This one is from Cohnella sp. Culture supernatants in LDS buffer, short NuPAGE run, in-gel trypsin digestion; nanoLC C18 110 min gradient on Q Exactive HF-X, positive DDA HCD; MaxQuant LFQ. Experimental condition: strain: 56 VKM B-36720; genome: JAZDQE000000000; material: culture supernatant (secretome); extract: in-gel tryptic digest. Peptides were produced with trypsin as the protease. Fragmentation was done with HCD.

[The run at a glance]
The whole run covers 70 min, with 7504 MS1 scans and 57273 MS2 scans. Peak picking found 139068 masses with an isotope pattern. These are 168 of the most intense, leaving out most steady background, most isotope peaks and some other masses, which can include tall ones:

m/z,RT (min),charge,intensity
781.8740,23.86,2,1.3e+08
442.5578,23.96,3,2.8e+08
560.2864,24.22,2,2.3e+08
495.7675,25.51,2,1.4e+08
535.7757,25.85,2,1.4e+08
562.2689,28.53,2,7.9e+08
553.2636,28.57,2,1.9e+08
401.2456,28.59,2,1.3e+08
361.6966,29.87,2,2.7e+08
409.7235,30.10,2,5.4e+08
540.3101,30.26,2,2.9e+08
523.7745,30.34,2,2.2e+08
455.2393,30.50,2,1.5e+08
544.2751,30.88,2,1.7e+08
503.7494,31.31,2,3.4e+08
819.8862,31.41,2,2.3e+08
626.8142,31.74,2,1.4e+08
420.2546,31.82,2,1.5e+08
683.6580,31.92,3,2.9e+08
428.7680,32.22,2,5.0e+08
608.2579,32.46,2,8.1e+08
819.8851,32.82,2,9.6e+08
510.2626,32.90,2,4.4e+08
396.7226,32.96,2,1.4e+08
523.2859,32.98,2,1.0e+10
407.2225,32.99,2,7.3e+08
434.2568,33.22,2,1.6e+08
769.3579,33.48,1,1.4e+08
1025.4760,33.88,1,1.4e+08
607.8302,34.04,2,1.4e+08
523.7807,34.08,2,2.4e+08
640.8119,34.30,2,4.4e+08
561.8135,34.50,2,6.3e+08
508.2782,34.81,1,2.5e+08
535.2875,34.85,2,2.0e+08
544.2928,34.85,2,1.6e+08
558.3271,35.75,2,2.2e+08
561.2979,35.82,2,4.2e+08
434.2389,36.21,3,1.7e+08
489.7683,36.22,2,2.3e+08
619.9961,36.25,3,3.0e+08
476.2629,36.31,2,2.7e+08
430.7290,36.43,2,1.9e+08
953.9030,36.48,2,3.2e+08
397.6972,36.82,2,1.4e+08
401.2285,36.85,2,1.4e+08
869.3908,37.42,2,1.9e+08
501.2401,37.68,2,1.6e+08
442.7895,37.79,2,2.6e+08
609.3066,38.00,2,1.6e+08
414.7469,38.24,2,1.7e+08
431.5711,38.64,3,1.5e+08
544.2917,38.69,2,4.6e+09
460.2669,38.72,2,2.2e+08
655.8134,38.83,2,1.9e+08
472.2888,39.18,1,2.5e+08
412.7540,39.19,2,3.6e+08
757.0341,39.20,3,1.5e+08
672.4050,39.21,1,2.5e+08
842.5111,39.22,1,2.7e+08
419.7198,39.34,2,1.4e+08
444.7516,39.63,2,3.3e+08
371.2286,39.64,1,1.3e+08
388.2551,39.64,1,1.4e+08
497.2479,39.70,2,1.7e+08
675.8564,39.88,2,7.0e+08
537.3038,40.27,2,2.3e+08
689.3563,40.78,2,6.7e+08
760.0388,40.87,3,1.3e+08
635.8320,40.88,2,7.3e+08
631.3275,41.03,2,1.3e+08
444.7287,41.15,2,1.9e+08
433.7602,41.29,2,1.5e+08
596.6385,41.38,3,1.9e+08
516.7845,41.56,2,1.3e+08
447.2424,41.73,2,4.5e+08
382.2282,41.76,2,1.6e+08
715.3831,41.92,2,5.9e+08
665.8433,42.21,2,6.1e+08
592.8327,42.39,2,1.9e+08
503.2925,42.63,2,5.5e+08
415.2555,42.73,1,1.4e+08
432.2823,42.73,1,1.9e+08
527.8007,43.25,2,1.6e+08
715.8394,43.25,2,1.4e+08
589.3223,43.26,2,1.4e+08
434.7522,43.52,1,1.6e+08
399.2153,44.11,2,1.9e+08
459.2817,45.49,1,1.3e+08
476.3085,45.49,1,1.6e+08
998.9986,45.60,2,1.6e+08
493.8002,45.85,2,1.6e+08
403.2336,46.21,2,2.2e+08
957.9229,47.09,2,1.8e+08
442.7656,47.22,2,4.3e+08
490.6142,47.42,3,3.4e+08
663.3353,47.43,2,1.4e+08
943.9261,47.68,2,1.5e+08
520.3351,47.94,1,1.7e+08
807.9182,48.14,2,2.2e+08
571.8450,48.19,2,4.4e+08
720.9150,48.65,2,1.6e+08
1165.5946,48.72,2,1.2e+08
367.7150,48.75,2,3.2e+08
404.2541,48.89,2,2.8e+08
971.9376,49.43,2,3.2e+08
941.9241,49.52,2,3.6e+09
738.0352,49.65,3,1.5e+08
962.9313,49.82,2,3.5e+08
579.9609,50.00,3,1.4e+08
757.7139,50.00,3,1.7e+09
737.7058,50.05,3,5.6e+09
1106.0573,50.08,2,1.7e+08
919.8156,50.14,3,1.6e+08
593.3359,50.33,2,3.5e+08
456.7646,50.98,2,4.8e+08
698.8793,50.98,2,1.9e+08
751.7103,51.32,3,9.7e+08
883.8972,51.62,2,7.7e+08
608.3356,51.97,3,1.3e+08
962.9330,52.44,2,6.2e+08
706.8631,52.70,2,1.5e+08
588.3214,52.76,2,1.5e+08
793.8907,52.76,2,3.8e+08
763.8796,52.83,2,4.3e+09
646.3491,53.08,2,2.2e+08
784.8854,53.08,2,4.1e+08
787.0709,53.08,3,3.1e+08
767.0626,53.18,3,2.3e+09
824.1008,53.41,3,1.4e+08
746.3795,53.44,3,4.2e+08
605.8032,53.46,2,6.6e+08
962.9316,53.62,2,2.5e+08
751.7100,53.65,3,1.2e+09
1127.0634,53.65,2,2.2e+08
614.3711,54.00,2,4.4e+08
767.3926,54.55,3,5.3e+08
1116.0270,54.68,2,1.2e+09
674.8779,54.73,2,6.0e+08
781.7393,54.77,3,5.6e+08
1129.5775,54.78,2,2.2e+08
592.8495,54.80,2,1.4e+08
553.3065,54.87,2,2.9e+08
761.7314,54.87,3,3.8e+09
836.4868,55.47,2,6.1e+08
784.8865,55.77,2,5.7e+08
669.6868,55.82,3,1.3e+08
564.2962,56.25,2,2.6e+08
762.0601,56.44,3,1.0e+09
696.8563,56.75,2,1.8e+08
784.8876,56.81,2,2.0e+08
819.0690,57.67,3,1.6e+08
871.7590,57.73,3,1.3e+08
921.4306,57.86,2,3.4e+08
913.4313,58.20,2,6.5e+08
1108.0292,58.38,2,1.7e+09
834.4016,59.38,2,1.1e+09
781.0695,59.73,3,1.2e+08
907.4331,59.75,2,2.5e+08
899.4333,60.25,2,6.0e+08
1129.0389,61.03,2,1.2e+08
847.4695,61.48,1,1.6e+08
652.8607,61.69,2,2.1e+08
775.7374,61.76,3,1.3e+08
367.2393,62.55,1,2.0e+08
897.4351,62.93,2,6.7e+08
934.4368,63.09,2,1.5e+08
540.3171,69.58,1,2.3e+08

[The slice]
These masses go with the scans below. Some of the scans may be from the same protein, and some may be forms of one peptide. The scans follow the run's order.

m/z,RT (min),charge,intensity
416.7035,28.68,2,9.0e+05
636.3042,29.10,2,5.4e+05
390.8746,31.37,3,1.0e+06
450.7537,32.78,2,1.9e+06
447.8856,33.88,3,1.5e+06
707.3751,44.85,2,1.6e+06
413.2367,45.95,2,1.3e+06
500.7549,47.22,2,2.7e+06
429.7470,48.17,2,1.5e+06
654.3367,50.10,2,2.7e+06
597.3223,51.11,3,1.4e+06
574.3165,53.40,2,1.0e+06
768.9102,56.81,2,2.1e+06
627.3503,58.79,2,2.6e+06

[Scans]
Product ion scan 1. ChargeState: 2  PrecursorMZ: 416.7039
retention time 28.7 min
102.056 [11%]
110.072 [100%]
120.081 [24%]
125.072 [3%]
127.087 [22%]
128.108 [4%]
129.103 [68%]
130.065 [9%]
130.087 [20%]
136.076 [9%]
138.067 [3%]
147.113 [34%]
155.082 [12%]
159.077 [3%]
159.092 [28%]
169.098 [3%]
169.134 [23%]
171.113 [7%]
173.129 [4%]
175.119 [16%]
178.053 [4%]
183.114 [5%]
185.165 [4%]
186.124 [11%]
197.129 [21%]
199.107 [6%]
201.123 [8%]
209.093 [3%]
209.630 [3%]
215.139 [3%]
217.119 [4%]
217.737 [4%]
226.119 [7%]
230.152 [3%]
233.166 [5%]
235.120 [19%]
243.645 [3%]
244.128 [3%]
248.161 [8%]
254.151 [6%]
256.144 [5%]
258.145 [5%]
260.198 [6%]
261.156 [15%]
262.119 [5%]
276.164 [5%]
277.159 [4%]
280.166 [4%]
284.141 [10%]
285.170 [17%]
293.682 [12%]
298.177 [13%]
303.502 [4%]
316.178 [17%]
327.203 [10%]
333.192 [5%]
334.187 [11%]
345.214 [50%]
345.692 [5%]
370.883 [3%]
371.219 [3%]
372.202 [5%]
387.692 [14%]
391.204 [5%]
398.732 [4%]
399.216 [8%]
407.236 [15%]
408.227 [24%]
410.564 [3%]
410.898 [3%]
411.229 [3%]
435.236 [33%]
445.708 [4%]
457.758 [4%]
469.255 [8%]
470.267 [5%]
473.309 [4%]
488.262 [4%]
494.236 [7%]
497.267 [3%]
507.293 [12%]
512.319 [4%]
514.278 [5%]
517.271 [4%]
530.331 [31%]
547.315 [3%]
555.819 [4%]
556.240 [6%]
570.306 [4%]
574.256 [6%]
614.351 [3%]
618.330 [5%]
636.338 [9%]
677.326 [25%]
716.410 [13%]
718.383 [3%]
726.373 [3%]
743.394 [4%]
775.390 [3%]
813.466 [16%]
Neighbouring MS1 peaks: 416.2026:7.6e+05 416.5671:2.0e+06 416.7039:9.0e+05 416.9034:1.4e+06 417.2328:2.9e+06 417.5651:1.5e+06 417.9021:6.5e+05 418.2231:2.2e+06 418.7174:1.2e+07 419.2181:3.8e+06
ID: GPGGETWK with an M+1 precursor (0.50); none of these (0.50)
Explained peaks:
y_1	147.113
y_2	333.192
y_6	677.326
y_7^2	387.692
b_2	155.082
y_1-H2O	129.103
y_1-NH3	130.087
a_2	127.087
imm E	102.056
imm W	159.092

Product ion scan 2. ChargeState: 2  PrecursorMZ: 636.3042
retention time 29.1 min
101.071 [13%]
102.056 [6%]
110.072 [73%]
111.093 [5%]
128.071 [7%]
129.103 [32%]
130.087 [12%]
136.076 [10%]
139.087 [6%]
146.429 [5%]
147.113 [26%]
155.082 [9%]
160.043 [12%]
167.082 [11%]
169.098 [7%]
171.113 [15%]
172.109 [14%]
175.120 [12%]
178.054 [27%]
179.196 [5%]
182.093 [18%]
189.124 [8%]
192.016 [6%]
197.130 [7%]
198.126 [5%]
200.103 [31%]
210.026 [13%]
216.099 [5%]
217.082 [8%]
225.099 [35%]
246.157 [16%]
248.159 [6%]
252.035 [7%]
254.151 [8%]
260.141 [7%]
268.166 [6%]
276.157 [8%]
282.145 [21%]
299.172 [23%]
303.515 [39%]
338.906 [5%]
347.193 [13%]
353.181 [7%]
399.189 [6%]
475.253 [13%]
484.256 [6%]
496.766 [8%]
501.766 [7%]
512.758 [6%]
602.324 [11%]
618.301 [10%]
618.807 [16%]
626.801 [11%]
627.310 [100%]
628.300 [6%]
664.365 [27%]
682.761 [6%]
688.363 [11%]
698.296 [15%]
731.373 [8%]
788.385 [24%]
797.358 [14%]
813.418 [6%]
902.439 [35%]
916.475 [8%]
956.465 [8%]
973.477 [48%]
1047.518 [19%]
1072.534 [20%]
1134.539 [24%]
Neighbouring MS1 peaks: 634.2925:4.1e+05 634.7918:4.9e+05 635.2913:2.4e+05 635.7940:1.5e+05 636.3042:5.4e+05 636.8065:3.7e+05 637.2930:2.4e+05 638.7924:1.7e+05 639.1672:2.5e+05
ID: HSMNEVVQAEK (0.90)
Explained peaks:
y_1	147.113
y_2	276.157
y_3	347.193
y_4	475.253
y_8	916.475
y_9	1047.518
y_10	1134.539
b_2	225.099
b_6	698.296
b_7	797.358
b_7^2	399.189
y_1-H2O	129.103
y_1-NH3	130.087
precursor-H2O^2	627.310
internal-VQA	299.172
imm Q	101.071
imm E	102.056
imm H	110.072

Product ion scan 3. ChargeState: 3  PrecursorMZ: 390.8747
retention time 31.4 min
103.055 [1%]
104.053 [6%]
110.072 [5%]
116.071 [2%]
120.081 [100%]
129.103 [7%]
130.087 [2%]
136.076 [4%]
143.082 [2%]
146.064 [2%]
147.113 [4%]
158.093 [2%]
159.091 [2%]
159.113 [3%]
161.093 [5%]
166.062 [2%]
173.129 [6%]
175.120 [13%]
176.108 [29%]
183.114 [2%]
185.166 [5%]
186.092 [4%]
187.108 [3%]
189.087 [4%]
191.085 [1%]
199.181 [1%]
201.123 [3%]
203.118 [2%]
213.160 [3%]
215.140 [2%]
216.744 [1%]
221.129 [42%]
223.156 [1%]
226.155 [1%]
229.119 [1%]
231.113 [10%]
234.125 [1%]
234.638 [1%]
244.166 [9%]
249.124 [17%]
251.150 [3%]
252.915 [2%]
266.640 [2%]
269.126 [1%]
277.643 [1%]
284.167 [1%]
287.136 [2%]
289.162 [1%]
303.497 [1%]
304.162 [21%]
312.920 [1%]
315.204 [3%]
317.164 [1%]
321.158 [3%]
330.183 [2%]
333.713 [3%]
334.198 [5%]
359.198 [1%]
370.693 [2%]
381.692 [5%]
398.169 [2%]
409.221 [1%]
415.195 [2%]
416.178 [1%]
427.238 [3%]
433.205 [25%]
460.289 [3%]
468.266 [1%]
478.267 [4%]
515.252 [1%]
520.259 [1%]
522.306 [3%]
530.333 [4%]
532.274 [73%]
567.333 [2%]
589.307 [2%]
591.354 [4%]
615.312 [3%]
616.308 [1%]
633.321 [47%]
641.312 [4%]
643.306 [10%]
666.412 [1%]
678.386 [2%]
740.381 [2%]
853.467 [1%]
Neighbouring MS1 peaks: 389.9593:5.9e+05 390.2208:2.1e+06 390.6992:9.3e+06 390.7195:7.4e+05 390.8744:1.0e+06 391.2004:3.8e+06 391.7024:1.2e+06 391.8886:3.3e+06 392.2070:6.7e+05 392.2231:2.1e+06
ID: MSVLVSHQGGR (0.90)
Explained peaks:
y_1	175.120
y_3	289.162
y_5^2	277.643
y_6	641.312
y_6^2	321.158
y_7	740.381
y_7^2	370.693
y_8	853.467
y_8^2	427.238
y_1-NH3	158.093
a_2	191.085
imm M	104.053
imm H	110.072

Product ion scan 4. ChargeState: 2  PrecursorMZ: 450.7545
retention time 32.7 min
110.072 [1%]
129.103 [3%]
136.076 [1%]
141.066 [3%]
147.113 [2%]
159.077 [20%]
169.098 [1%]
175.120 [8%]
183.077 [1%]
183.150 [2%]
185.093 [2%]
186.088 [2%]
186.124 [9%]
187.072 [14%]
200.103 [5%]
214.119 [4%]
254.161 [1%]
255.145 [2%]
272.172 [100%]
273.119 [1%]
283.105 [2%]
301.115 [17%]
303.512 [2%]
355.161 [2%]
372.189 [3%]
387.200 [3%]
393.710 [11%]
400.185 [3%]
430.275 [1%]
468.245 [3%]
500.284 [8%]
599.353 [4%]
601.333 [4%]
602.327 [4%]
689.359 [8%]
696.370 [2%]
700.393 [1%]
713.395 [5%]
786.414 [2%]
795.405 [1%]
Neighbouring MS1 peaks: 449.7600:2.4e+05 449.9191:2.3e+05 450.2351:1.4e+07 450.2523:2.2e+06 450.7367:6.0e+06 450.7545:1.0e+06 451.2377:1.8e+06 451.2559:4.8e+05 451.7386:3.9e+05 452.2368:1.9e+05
ID: QAVTLPDR with an M+1 precursor (0.45); QAVTLDPR with an M+1 precursor (0.40)
Explained peaks, taking the likeliest candidate:
y_1	175.120
y_3	387.200
y_4	500.284
y_5	601.333
b_2	200.103
y_2-NH3	273.119
b_2-NH3	183.077

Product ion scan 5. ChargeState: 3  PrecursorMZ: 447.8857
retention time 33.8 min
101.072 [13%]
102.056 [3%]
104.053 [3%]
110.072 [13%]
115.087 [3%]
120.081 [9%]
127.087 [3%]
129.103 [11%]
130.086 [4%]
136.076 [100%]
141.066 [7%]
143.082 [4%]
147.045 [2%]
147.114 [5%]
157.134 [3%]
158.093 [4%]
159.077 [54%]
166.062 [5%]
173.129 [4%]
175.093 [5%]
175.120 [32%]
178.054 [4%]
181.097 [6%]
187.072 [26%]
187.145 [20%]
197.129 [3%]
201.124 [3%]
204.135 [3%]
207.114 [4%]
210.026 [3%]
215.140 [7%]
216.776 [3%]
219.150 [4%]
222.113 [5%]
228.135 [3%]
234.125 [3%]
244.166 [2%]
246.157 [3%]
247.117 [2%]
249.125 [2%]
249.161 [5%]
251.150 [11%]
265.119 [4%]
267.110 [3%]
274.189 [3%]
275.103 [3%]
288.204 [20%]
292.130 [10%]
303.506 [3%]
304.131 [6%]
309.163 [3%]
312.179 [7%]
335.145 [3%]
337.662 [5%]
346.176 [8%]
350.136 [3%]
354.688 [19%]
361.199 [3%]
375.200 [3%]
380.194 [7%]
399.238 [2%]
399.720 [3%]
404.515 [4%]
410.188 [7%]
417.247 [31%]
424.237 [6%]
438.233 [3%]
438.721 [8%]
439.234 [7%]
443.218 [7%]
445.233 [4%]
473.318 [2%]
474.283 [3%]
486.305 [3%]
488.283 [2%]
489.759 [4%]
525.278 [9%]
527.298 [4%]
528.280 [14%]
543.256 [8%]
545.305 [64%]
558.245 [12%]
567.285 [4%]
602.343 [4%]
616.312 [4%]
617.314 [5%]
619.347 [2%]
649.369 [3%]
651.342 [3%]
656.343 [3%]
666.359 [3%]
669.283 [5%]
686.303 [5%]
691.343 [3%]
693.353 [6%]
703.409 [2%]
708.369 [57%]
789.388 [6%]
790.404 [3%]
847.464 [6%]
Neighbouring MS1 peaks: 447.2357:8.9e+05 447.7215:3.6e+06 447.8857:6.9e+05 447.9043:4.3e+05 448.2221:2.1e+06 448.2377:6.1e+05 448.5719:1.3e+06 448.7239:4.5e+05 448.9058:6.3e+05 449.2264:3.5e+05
ID: LHEYLQDMHR (0.99)
Explained peaks:
y_1	175.120
y_2	312.179
y_3	443.218
y_3^2	222.113
y_4	558.245
y_5	686.303
y_9^3	410.188
b_2	251.150
b_3	380.194
b_4	543.256
b_5	656.343
y_1-NH3	158.093
y_5-NH3	669.283
y_5-NH3^2	335.145
imm Q	101.072
imm E	102.056
imm M	104.053
imm H	110.072
imm Y	136.076

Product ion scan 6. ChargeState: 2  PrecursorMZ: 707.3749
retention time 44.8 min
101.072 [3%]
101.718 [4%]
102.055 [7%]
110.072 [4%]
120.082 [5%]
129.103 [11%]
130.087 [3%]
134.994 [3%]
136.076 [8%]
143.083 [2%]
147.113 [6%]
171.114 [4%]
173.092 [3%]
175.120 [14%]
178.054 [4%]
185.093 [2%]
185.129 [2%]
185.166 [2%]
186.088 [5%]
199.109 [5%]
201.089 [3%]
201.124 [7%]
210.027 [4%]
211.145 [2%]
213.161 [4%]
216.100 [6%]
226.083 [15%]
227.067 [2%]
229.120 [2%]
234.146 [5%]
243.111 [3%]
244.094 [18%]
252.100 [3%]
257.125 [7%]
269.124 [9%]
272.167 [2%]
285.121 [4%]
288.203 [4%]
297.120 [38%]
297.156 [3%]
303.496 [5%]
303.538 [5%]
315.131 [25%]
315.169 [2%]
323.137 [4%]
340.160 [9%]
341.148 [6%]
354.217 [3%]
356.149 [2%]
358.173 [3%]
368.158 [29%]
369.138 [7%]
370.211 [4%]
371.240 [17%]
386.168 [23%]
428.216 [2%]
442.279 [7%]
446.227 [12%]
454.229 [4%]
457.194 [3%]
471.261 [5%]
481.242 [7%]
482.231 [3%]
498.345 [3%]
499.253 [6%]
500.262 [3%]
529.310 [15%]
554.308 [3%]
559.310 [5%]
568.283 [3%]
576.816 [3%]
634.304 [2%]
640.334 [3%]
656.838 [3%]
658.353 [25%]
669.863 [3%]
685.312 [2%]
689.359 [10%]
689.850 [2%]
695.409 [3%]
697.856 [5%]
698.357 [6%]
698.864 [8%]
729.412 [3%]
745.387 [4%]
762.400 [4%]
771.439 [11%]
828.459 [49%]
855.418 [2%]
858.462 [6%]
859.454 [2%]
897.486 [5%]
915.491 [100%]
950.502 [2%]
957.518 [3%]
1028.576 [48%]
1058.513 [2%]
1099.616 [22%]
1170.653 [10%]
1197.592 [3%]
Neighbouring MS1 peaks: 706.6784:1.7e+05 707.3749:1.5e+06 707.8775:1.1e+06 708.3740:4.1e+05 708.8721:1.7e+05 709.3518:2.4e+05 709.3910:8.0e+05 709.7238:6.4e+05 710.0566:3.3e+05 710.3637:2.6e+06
ID: ENAALSGLESAPVR (0.99)
Explained peaks:
y_1	175.120
y_3	371.240
y_4	442.279
y_5	529.310
y_6	658.353
y_7	771.439
y_8	828.459
y_9	915.491
y_10	1028.576
y_11	1099.616
y_12	1170.653
b_2	244.094
b_3	315.131
b_4	386.168
b_5	499.253
y_3-NH3	354.217
y_9-H2O	897.486
b_2-H2O	226.083
b_2-NH3	227.067
b_3-H2O	297.120
b_4-H2O	368.158
b_4-NH3	369.138
b_5-H2O	481.242
b_5-NH3	482.231
a_1	102.055
a_2	216.100
a_4	358.173
a_5	471.261
precursor-NH3^2	698.864
internal-AA	143.083
internal-GL	171.114
internal-AL	185.129
internal-NA	186.088
internal-LS	201.124
internal-NAA	257.125
internal-NAAL	370.211

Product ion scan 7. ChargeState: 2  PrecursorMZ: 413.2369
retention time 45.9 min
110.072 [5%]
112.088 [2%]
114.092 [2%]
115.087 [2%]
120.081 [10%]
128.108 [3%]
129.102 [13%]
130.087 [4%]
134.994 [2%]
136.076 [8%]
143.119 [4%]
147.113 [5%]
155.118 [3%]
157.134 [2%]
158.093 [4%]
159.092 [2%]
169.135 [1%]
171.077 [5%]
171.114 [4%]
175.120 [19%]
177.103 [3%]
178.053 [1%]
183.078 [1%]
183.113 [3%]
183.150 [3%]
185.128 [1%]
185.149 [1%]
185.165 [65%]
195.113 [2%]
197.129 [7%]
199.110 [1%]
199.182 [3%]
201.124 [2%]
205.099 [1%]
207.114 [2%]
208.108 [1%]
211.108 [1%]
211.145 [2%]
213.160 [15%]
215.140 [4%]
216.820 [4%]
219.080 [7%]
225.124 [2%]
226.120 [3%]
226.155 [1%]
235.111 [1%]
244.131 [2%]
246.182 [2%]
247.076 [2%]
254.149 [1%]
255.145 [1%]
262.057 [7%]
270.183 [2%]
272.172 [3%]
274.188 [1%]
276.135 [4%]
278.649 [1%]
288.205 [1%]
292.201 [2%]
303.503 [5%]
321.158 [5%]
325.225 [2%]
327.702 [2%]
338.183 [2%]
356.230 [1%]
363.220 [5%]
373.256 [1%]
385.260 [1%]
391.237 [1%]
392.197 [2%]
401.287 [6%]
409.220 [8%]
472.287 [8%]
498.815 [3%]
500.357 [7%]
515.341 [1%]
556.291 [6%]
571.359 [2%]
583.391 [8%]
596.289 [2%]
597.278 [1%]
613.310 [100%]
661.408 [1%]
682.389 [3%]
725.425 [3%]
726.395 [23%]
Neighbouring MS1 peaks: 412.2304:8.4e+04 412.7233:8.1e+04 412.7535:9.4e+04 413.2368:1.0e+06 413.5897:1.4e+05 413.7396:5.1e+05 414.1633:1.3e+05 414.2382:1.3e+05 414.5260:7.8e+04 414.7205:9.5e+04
ID: VLGFAYR (0.99)
Explained peaks:
y_1	175.120
y_2	338.183
y_3	409.220
y_4	556.291
y_4^2	278.649
y_5	613.310
y_6	726.395
b_2	213.160
b_3	270.183
y_1-NH3	158.093
y_2-NH3	321.158
y_3-NH3	392.197
y_5-NH3	596.289
a_2	185.165
internal-LG-CO	143.119
internal-LG	171.114
internal-GF-CO	177.103
internal-GF	205.099
internal-GFA	276.135
imm R-NH3	112.088
imm F	120.081
imm Y	136.076

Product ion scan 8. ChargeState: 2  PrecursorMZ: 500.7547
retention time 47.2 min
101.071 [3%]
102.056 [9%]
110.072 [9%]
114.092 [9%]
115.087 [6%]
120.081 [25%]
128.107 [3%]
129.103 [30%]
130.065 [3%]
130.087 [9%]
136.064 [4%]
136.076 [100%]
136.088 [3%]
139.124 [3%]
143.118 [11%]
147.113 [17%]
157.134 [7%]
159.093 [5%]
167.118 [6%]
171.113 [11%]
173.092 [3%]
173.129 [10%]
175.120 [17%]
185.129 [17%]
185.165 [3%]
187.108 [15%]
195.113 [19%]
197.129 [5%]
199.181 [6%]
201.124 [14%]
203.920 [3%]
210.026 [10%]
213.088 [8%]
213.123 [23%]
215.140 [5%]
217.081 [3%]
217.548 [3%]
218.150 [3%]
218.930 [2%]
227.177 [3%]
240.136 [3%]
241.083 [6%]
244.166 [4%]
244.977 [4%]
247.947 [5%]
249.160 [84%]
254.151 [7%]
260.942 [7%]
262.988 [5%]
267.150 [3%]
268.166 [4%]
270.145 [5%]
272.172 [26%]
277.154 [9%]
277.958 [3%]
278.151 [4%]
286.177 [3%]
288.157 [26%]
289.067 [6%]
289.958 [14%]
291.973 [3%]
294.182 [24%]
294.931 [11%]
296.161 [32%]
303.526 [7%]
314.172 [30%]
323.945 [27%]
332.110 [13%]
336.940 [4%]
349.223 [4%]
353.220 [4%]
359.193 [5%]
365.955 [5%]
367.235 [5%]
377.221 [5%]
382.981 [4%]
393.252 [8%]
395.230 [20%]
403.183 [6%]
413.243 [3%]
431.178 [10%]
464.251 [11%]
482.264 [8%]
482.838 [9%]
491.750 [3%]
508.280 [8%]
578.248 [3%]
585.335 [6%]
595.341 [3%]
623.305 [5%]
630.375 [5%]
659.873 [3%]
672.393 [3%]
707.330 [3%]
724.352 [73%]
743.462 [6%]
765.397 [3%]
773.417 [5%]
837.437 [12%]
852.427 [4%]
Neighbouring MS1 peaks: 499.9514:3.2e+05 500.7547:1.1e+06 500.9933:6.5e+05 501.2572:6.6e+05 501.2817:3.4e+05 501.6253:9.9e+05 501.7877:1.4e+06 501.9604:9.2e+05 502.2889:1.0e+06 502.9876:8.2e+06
ID: YITDDVFK (0.99)
Explained peaks:
y_1	147.113
y_2	294.182
y_3	393.252
y_4	508.280
y_5	623.305
y_6	724.352
y_7	837.437
b_2	277.154
b_6	707.330
y_1-H2O	129.103
y_1-NH3	130.087
a_2	249.160
precursor-H2O^2	491.750
internal-TDD	332.110
internal-TDDV	431.178
imm F	120.081
imm Y	136.076

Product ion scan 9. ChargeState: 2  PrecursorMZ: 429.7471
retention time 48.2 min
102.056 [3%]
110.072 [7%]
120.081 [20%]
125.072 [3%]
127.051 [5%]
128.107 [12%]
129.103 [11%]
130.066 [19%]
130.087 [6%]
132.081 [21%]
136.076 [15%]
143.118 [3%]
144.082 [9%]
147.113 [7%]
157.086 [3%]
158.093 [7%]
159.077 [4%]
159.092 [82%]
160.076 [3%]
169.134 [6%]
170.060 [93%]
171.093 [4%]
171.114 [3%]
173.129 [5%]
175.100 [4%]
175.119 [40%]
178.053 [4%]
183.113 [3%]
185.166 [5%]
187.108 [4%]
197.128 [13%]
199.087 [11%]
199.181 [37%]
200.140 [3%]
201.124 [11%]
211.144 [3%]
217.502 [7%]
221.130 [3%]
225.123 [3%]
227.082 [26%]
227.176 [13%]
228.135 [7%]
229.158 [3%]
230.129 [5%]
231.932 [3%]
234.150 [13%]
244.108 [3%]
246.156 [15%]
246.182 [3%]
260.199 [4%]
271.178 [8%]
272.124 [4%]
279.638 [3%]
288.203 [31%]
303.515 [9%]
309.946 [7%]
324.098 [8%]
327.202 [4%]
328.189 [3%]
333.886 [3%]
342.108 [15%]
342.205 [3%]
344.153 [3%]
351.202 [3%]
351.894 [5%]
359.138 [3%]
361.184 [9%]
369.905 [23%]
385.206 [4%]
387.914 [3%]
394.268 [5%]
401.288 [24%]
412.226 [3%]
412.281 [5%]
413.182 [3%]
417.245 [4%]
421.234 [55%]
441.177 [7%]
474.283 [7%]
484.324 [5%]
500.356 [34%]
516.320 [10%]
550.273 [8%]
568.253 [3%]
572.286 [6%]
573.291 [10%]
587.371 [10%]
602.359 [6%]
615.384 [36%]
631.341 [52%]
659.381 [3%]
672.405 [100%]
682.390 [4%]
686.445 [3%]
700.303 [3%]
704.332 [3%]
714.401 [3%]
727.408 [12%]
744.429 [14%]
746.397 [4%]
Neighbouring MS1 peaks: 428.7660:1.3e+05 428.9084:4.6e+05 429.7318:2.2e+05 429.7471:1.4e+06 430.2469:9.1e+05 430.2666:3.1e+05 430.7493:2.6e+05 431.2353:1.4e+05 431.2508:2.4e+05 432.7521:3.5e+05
ID: WGDVILR (0.99)
Explained peaks:
y_1	175.119
y_2	288.203
y_3	401.288
y_4	500.356
y_5	615.384
y_6	672.405
b_2	244.108
b_3	359.138
y_1-NH3	158.093
y_2-NH3	271.178
y_6-NH3^2	328.189
precursor-NH3^2	421.234
internal-GDV	272.124
internal-GDVI	385.206
imm W	159.092

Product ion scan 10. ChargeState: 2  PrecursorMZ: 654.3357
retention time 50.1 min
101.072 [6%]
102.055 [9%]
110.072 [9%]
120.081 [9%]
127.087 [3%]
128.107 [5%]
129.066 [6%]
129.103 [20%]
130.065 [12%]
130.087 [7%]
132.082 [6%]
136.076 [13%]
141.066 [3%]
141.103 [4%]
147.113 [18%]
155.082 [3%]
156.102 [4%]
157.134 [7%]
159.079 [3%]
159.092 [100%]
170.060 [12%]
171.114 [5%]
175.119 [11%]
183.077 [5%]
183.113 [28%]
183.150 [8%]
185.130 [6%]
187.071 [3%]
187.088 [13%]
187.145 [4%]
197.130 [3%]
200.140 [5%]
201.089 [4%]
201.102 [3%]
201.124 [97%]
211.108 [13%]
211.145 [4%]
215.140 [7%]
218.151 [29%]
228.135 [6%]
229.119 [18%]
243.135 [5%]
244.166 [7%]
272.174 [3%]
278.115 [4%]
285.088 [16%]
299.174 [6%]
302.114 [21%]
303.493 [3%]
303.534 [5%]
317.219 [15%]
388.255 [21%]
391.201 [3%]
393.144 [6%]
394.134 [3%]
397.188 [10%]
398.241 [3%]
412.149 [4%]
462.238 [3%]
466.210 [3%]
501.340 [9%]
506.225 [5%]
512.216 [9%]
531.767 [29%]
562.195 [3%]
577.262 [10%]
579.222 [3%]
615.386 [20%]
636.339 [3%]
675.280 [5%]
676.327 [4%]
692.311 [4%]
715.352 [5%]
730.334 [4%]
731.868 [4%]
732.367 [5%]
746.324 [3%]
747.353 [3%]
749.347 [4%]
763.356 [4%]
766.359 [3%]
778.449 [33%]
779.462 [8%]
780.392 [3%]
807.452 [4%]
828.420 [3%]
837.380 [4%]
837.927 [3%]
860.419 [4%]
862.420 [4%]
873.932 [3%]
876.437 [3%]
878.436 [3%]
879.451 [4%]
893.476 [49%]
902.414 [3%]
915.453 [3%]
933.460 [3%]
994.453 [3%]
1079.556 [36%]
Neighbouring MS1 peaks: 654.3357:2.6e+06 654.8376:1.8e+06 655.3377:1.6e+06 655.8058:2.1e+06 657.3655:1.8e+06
ID: EVWDYNIAVAK (0.99)
Explained peaks:
y_1	147.113
y_2	218.151
y_3	317.219
y_4	388.255
y_5	501.340
y_6	615.386
y_7	778.449
y_8	893.476
y_9	1079.556
b_2	229.119
y_1-H2O	129.103
y_1-NH3	130.087
y_2-H2O	200.140
y_9-NH3^2	531.767
b_2-H2O	211.108
b_3-H2O	397.188
b_4-H2O	512.216
b_5-H2O	675.280
b_7-H2O	902.414
a_1	102.055
a_2	201.124
internal-IA-CO	157.134
internal-AV	171.114
internal-IA	185.130
internal-NI	228.135
internal-YN	278.115
internal-NIA	299.174
internal-WD	302.114
internal-YNI	391.201
internal-DYN	393.144
internal-NIAV	398.241
internal-YNIA	462.238
internal-DYNI	506.225
internal-WDYN	579.222
imm Y	136.076
imm W	159.092

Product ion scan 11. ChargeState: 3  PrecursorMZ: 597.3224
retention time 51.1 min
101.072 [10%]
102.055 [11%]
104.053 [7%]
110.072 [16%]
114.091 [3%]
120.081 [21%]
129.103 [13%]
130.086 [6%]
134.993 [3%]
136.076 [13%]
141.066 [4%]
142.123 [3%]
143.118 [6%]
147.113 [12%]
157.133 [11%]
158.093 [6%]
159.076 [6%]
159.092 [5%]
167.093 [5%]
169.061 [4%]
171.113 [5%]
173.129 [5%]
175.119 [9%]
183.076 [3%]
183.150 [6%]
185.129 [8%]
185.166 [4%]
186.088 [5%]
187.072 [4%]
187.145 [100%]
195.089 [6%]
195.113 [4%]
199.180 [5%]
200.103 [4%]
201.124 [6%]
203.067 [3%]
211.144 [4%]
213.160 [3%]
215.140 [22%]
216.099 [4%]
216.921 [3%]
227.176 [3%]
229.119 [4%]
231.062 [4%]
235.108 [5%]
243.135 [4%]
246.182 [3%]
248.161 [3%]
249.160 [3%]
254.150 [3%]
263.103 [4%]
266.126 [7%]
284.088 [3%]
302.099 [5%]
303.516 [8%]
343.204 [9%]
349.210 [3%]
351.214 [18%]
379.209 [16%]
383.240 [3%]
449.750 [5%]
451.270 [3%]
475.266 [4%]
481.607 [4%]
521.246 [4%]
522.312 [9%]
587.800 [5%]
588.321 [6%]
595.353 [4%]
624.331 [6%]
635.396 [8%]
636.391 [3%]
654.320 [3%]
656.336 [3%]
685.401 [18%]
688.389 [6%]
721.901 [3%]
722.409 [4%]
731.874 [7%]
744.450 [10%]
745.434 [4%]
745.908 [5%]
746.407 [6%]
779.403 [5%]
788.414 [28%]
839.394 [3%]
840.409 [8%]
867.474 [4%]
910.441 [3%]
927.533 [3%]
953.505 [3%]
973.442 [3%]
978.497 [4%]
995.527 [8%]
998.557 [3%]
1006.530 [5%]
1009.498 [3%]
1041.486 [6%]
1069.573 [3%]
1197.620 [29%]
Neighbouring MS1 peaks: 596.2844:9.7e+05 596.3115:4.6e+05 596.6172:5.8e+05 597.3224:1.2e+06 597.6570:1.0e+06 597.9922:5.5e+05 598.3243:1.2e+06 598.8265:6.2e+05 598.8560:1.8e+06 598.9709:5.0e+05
ID: QSMPLYAAELPLGDRK with an M+1 precursor (0.60); QGDLLREAARYIDAAK (0.05); none of these (0.35)
Explained peaks, taking the likeliest candidate:
y_1	147.113
y_4	475.266
y_6	685.401
y_6^2	343.204
y_8	927.533
y_9	998.557
y_13^2	721.901
y_13^3	481.607
b_2	216.099
y_1-H2O	129.103
y_1-NH3	130.086
b_9-H2O	973.442
a_1	101.072
imm E	102.055
imm M	104.053
imm Y	136.076

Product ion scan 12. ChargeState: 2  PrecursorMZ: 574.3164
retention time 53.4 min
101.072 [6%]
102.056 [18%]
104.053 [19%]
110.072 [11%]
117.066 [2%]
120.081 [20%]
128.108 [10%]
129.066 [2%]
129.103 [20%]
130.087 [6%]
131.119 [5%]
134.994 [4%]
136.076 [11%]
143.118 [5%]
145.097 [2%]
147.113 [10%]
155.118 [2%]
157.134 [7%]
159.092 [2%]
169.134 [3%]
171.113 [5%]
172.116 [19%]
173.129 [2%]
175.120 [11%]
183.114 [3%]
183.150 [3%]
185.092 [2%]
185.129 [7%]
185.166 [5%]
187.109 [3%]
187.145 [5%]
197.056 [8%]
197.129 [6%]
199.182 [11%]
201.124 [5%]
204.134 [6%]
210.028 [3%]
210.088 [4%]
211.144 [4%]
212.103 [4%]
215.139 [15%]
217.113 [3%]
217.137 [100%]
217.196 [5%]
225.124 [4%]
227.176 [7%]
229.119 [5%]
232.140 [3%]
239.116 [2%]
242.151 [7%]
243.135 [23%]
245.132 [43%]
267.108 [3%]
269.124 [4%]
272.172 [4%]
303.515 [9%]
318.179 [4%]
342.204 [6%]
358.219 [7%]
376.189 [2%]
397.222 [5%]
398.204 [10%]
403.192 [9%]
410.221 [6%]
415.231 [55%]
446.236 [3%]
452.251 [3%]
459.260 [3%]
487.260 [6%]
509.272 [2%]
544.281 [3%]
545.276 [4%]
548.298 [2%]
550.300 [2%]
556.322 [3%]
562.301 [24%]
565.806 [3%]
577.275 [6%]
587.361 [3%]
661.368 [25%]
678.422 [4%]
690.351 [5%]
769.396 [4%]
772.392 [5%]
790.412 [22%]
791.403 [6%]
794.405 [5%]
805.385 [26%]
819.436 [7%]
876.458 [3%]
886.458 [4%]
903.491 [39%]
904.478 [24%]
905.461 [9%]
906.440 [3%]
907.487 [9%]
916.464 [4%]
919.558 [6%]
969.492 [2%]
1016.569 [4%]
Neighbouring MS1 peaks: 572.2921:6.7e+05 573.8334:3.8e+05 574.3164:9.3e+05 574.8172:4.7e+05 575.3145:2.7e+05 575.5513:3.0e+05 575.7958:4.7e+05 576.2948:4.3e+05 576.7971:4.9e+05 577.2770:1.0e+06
ID: not identified

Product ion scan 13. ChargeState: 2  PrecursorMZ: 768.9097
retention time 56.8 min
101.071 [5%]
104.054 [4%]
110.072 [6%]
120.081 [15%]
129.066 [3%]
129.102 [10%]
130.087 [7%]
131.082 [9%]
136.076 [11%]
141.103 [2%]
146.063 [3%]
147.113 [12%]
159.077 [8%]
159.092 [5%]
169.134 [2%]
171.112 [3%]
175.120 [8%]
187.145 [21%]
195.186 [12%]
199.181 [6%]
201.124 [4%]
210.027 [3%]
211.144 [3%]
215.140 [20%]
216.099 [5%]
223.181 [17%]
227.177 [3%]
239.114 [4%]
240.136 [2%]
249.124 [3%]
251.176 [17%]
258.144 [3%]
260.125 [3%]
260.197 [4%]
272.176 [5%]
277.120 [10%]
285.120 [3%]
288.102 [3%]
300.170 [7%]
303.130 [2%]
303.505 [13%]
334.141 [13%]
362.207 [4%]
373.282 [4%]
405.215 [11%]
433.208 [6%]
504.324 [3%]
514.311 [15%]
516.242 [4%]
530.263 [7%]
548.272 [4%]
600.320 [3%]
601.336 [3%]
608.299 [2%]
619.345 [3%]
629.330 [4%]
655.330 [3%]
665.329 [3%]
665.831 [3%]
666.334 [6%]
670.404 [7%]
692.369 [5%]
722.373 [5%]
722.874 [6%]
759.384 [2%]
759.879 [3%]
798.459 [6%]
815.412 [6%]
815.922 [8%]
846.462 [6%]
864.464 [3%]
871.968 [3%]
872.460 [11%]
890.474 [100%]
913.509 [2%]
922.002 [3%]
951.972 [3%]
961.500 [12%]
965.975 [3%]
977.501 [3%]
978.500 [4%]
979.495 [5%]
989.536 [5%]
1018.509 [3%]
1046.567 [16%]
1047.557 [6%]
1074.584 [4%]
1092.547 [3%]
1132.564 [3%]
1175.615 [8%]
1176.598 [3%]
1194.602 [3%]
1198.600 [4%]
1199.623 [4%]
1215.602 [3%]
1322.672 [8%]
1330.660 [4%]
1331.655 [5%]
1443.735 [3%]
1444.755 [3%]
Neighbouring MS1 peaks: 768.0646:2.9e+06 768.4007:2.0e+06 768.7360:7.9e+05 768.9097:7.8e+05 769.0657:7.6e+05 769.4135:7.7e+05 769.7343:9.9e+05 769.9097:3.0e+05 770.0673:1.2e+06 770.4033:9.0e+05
ID: unassigned

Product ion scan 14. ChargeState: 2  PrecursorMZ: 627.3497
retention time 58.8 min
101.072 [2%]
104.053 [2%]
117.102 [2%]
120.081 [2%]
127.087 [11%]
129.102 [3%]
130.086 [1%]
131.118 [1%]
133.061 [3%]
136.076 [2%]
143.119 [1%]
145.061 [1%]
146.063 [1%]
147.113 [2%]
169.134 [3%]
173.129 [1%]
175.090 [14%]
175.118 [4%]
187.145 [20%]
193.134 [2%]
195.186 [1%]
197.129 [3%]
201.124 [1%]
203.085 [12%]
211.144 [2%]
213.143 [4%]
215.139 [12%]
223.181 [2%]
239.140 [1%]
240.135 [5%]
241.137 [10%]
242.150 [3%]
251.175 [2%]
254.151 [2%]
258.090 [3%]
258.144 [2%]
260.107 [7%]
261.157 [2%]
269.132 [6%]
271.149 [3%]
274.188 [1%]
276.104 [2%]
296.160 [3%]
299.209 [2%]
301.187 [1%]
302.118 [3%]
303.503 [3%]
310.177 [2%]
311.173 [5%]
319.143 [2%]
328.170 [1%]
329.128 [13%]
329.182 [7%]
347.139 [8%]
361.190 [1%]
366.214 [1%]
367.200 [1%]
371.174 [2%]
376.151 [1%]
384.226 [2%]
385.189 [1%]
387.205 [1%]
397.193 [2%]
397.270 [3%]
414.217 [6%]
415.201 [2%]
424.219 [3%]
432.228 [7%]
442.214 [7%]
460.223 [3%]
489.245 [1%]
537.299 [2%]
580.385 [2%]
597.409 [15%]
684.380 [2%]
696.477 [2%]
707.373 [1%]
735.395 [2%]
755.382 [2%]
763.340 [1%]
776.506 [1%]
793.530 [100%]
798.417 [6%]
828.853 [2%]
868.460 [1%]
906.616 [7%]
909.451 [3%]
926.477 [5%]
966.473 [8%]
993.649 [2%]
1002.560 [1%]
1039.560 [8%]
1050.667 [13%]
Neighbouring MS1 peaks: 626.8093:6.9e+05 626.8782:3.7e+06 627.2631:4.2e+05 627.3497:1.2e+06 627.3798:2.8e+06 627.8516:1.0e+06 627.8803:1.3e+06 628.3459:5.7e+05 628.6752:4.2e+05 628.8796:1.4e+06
ID: TLLQNFLNYK (0.99)
Explained peaks:
y_1	147.113
y_2	310.177
y_3	424.219
y_4	537.299
y_5	684.380
y_6	798.417
y_7	926.477
y_8	1039.560
b_2	215.139
y_1-H2O	129.102
y_1-NH3	130.086
y_7-NH3	909.451
b_2-H2O	197.129
a_2	187.145
imm Q	101.072
imm F	120.081
imm Y	136.076

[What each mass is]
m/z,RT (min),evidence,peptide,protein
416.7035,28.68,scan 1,GPGGETWK with an M+1 precursor (uncertain),"Class I SAM-dependent methyltransferase (A0ABT6TFF1), if the peptide is right"
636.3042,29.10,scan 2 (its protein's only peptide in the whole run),HSMNEVVQAEK,LTA synthase family protein (A0ABT6TNW0) (rests on one peptide)
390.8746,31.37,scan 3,MSVLVSHQGGR,"Calcium-translocating P-type ATPase, SERCA-type (A0ABT6TIP0)"
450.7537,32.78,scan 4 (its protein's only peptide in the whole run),QAVTLPDR with an M+1 precursor (only a guess),"gluQRS, if the peptide is right (rests on one peptide)"
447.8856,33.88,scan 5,LHEYLQDMHR,"Glucan 1,6-alpha-glucosidase (A0A3D9KH29)"
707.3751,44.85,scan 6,ENAALSGLESAPVR,Class I SAM-dependent methyltransferase (A0ABT6TFF1)
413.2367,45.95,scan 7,VLGFAYR,"Calcium-translocating P-type ATPase, SERCA-type (A0ABT6TIP0)"
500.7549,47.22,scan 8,YITDDVFK,Class I SAM-dependent methyltransferase (A0ABT6TFF1)
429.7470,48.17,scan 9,WGDVILR,Class I SAM-dependent methyltransferase (A0ABT6TFF1)
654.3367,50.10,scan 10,EVWDYNIAVAK,Glycoside hydrolase (A0ABT6TG67)
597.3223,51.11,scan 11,QSMPLYAAELPLGDRK with an M+1 precursor (uncertain),"Calcium-translocating P-type ATPase, SERCA-type (A0ABT6TIP0), if the peptide is right"
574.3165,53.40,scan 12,unknown,-
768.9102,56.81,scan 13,unknown,-
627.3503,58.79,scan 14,TLLQNFLNYK,pabA

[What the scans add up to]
- Scans 3 and 7: 2 peptides of Calcium-translocating P-type ATPase, SERCA-type (KB449_15710, A0ABT6TIP0, Cohnella hashimotonis). These scans cover residues 465-475 and 524-530 of its 941 residues. Scan 11 may belong here too.
- Scans 6, 8 and 9: 3 peptides of Class I SAM-dependent methyltransferase (KB449_11400, A0ABT6TFF1, Cohnella hashimotonis). These scans cover residues 24-30 and 155-176 of its 289 residues. Scan 1 may belong here too.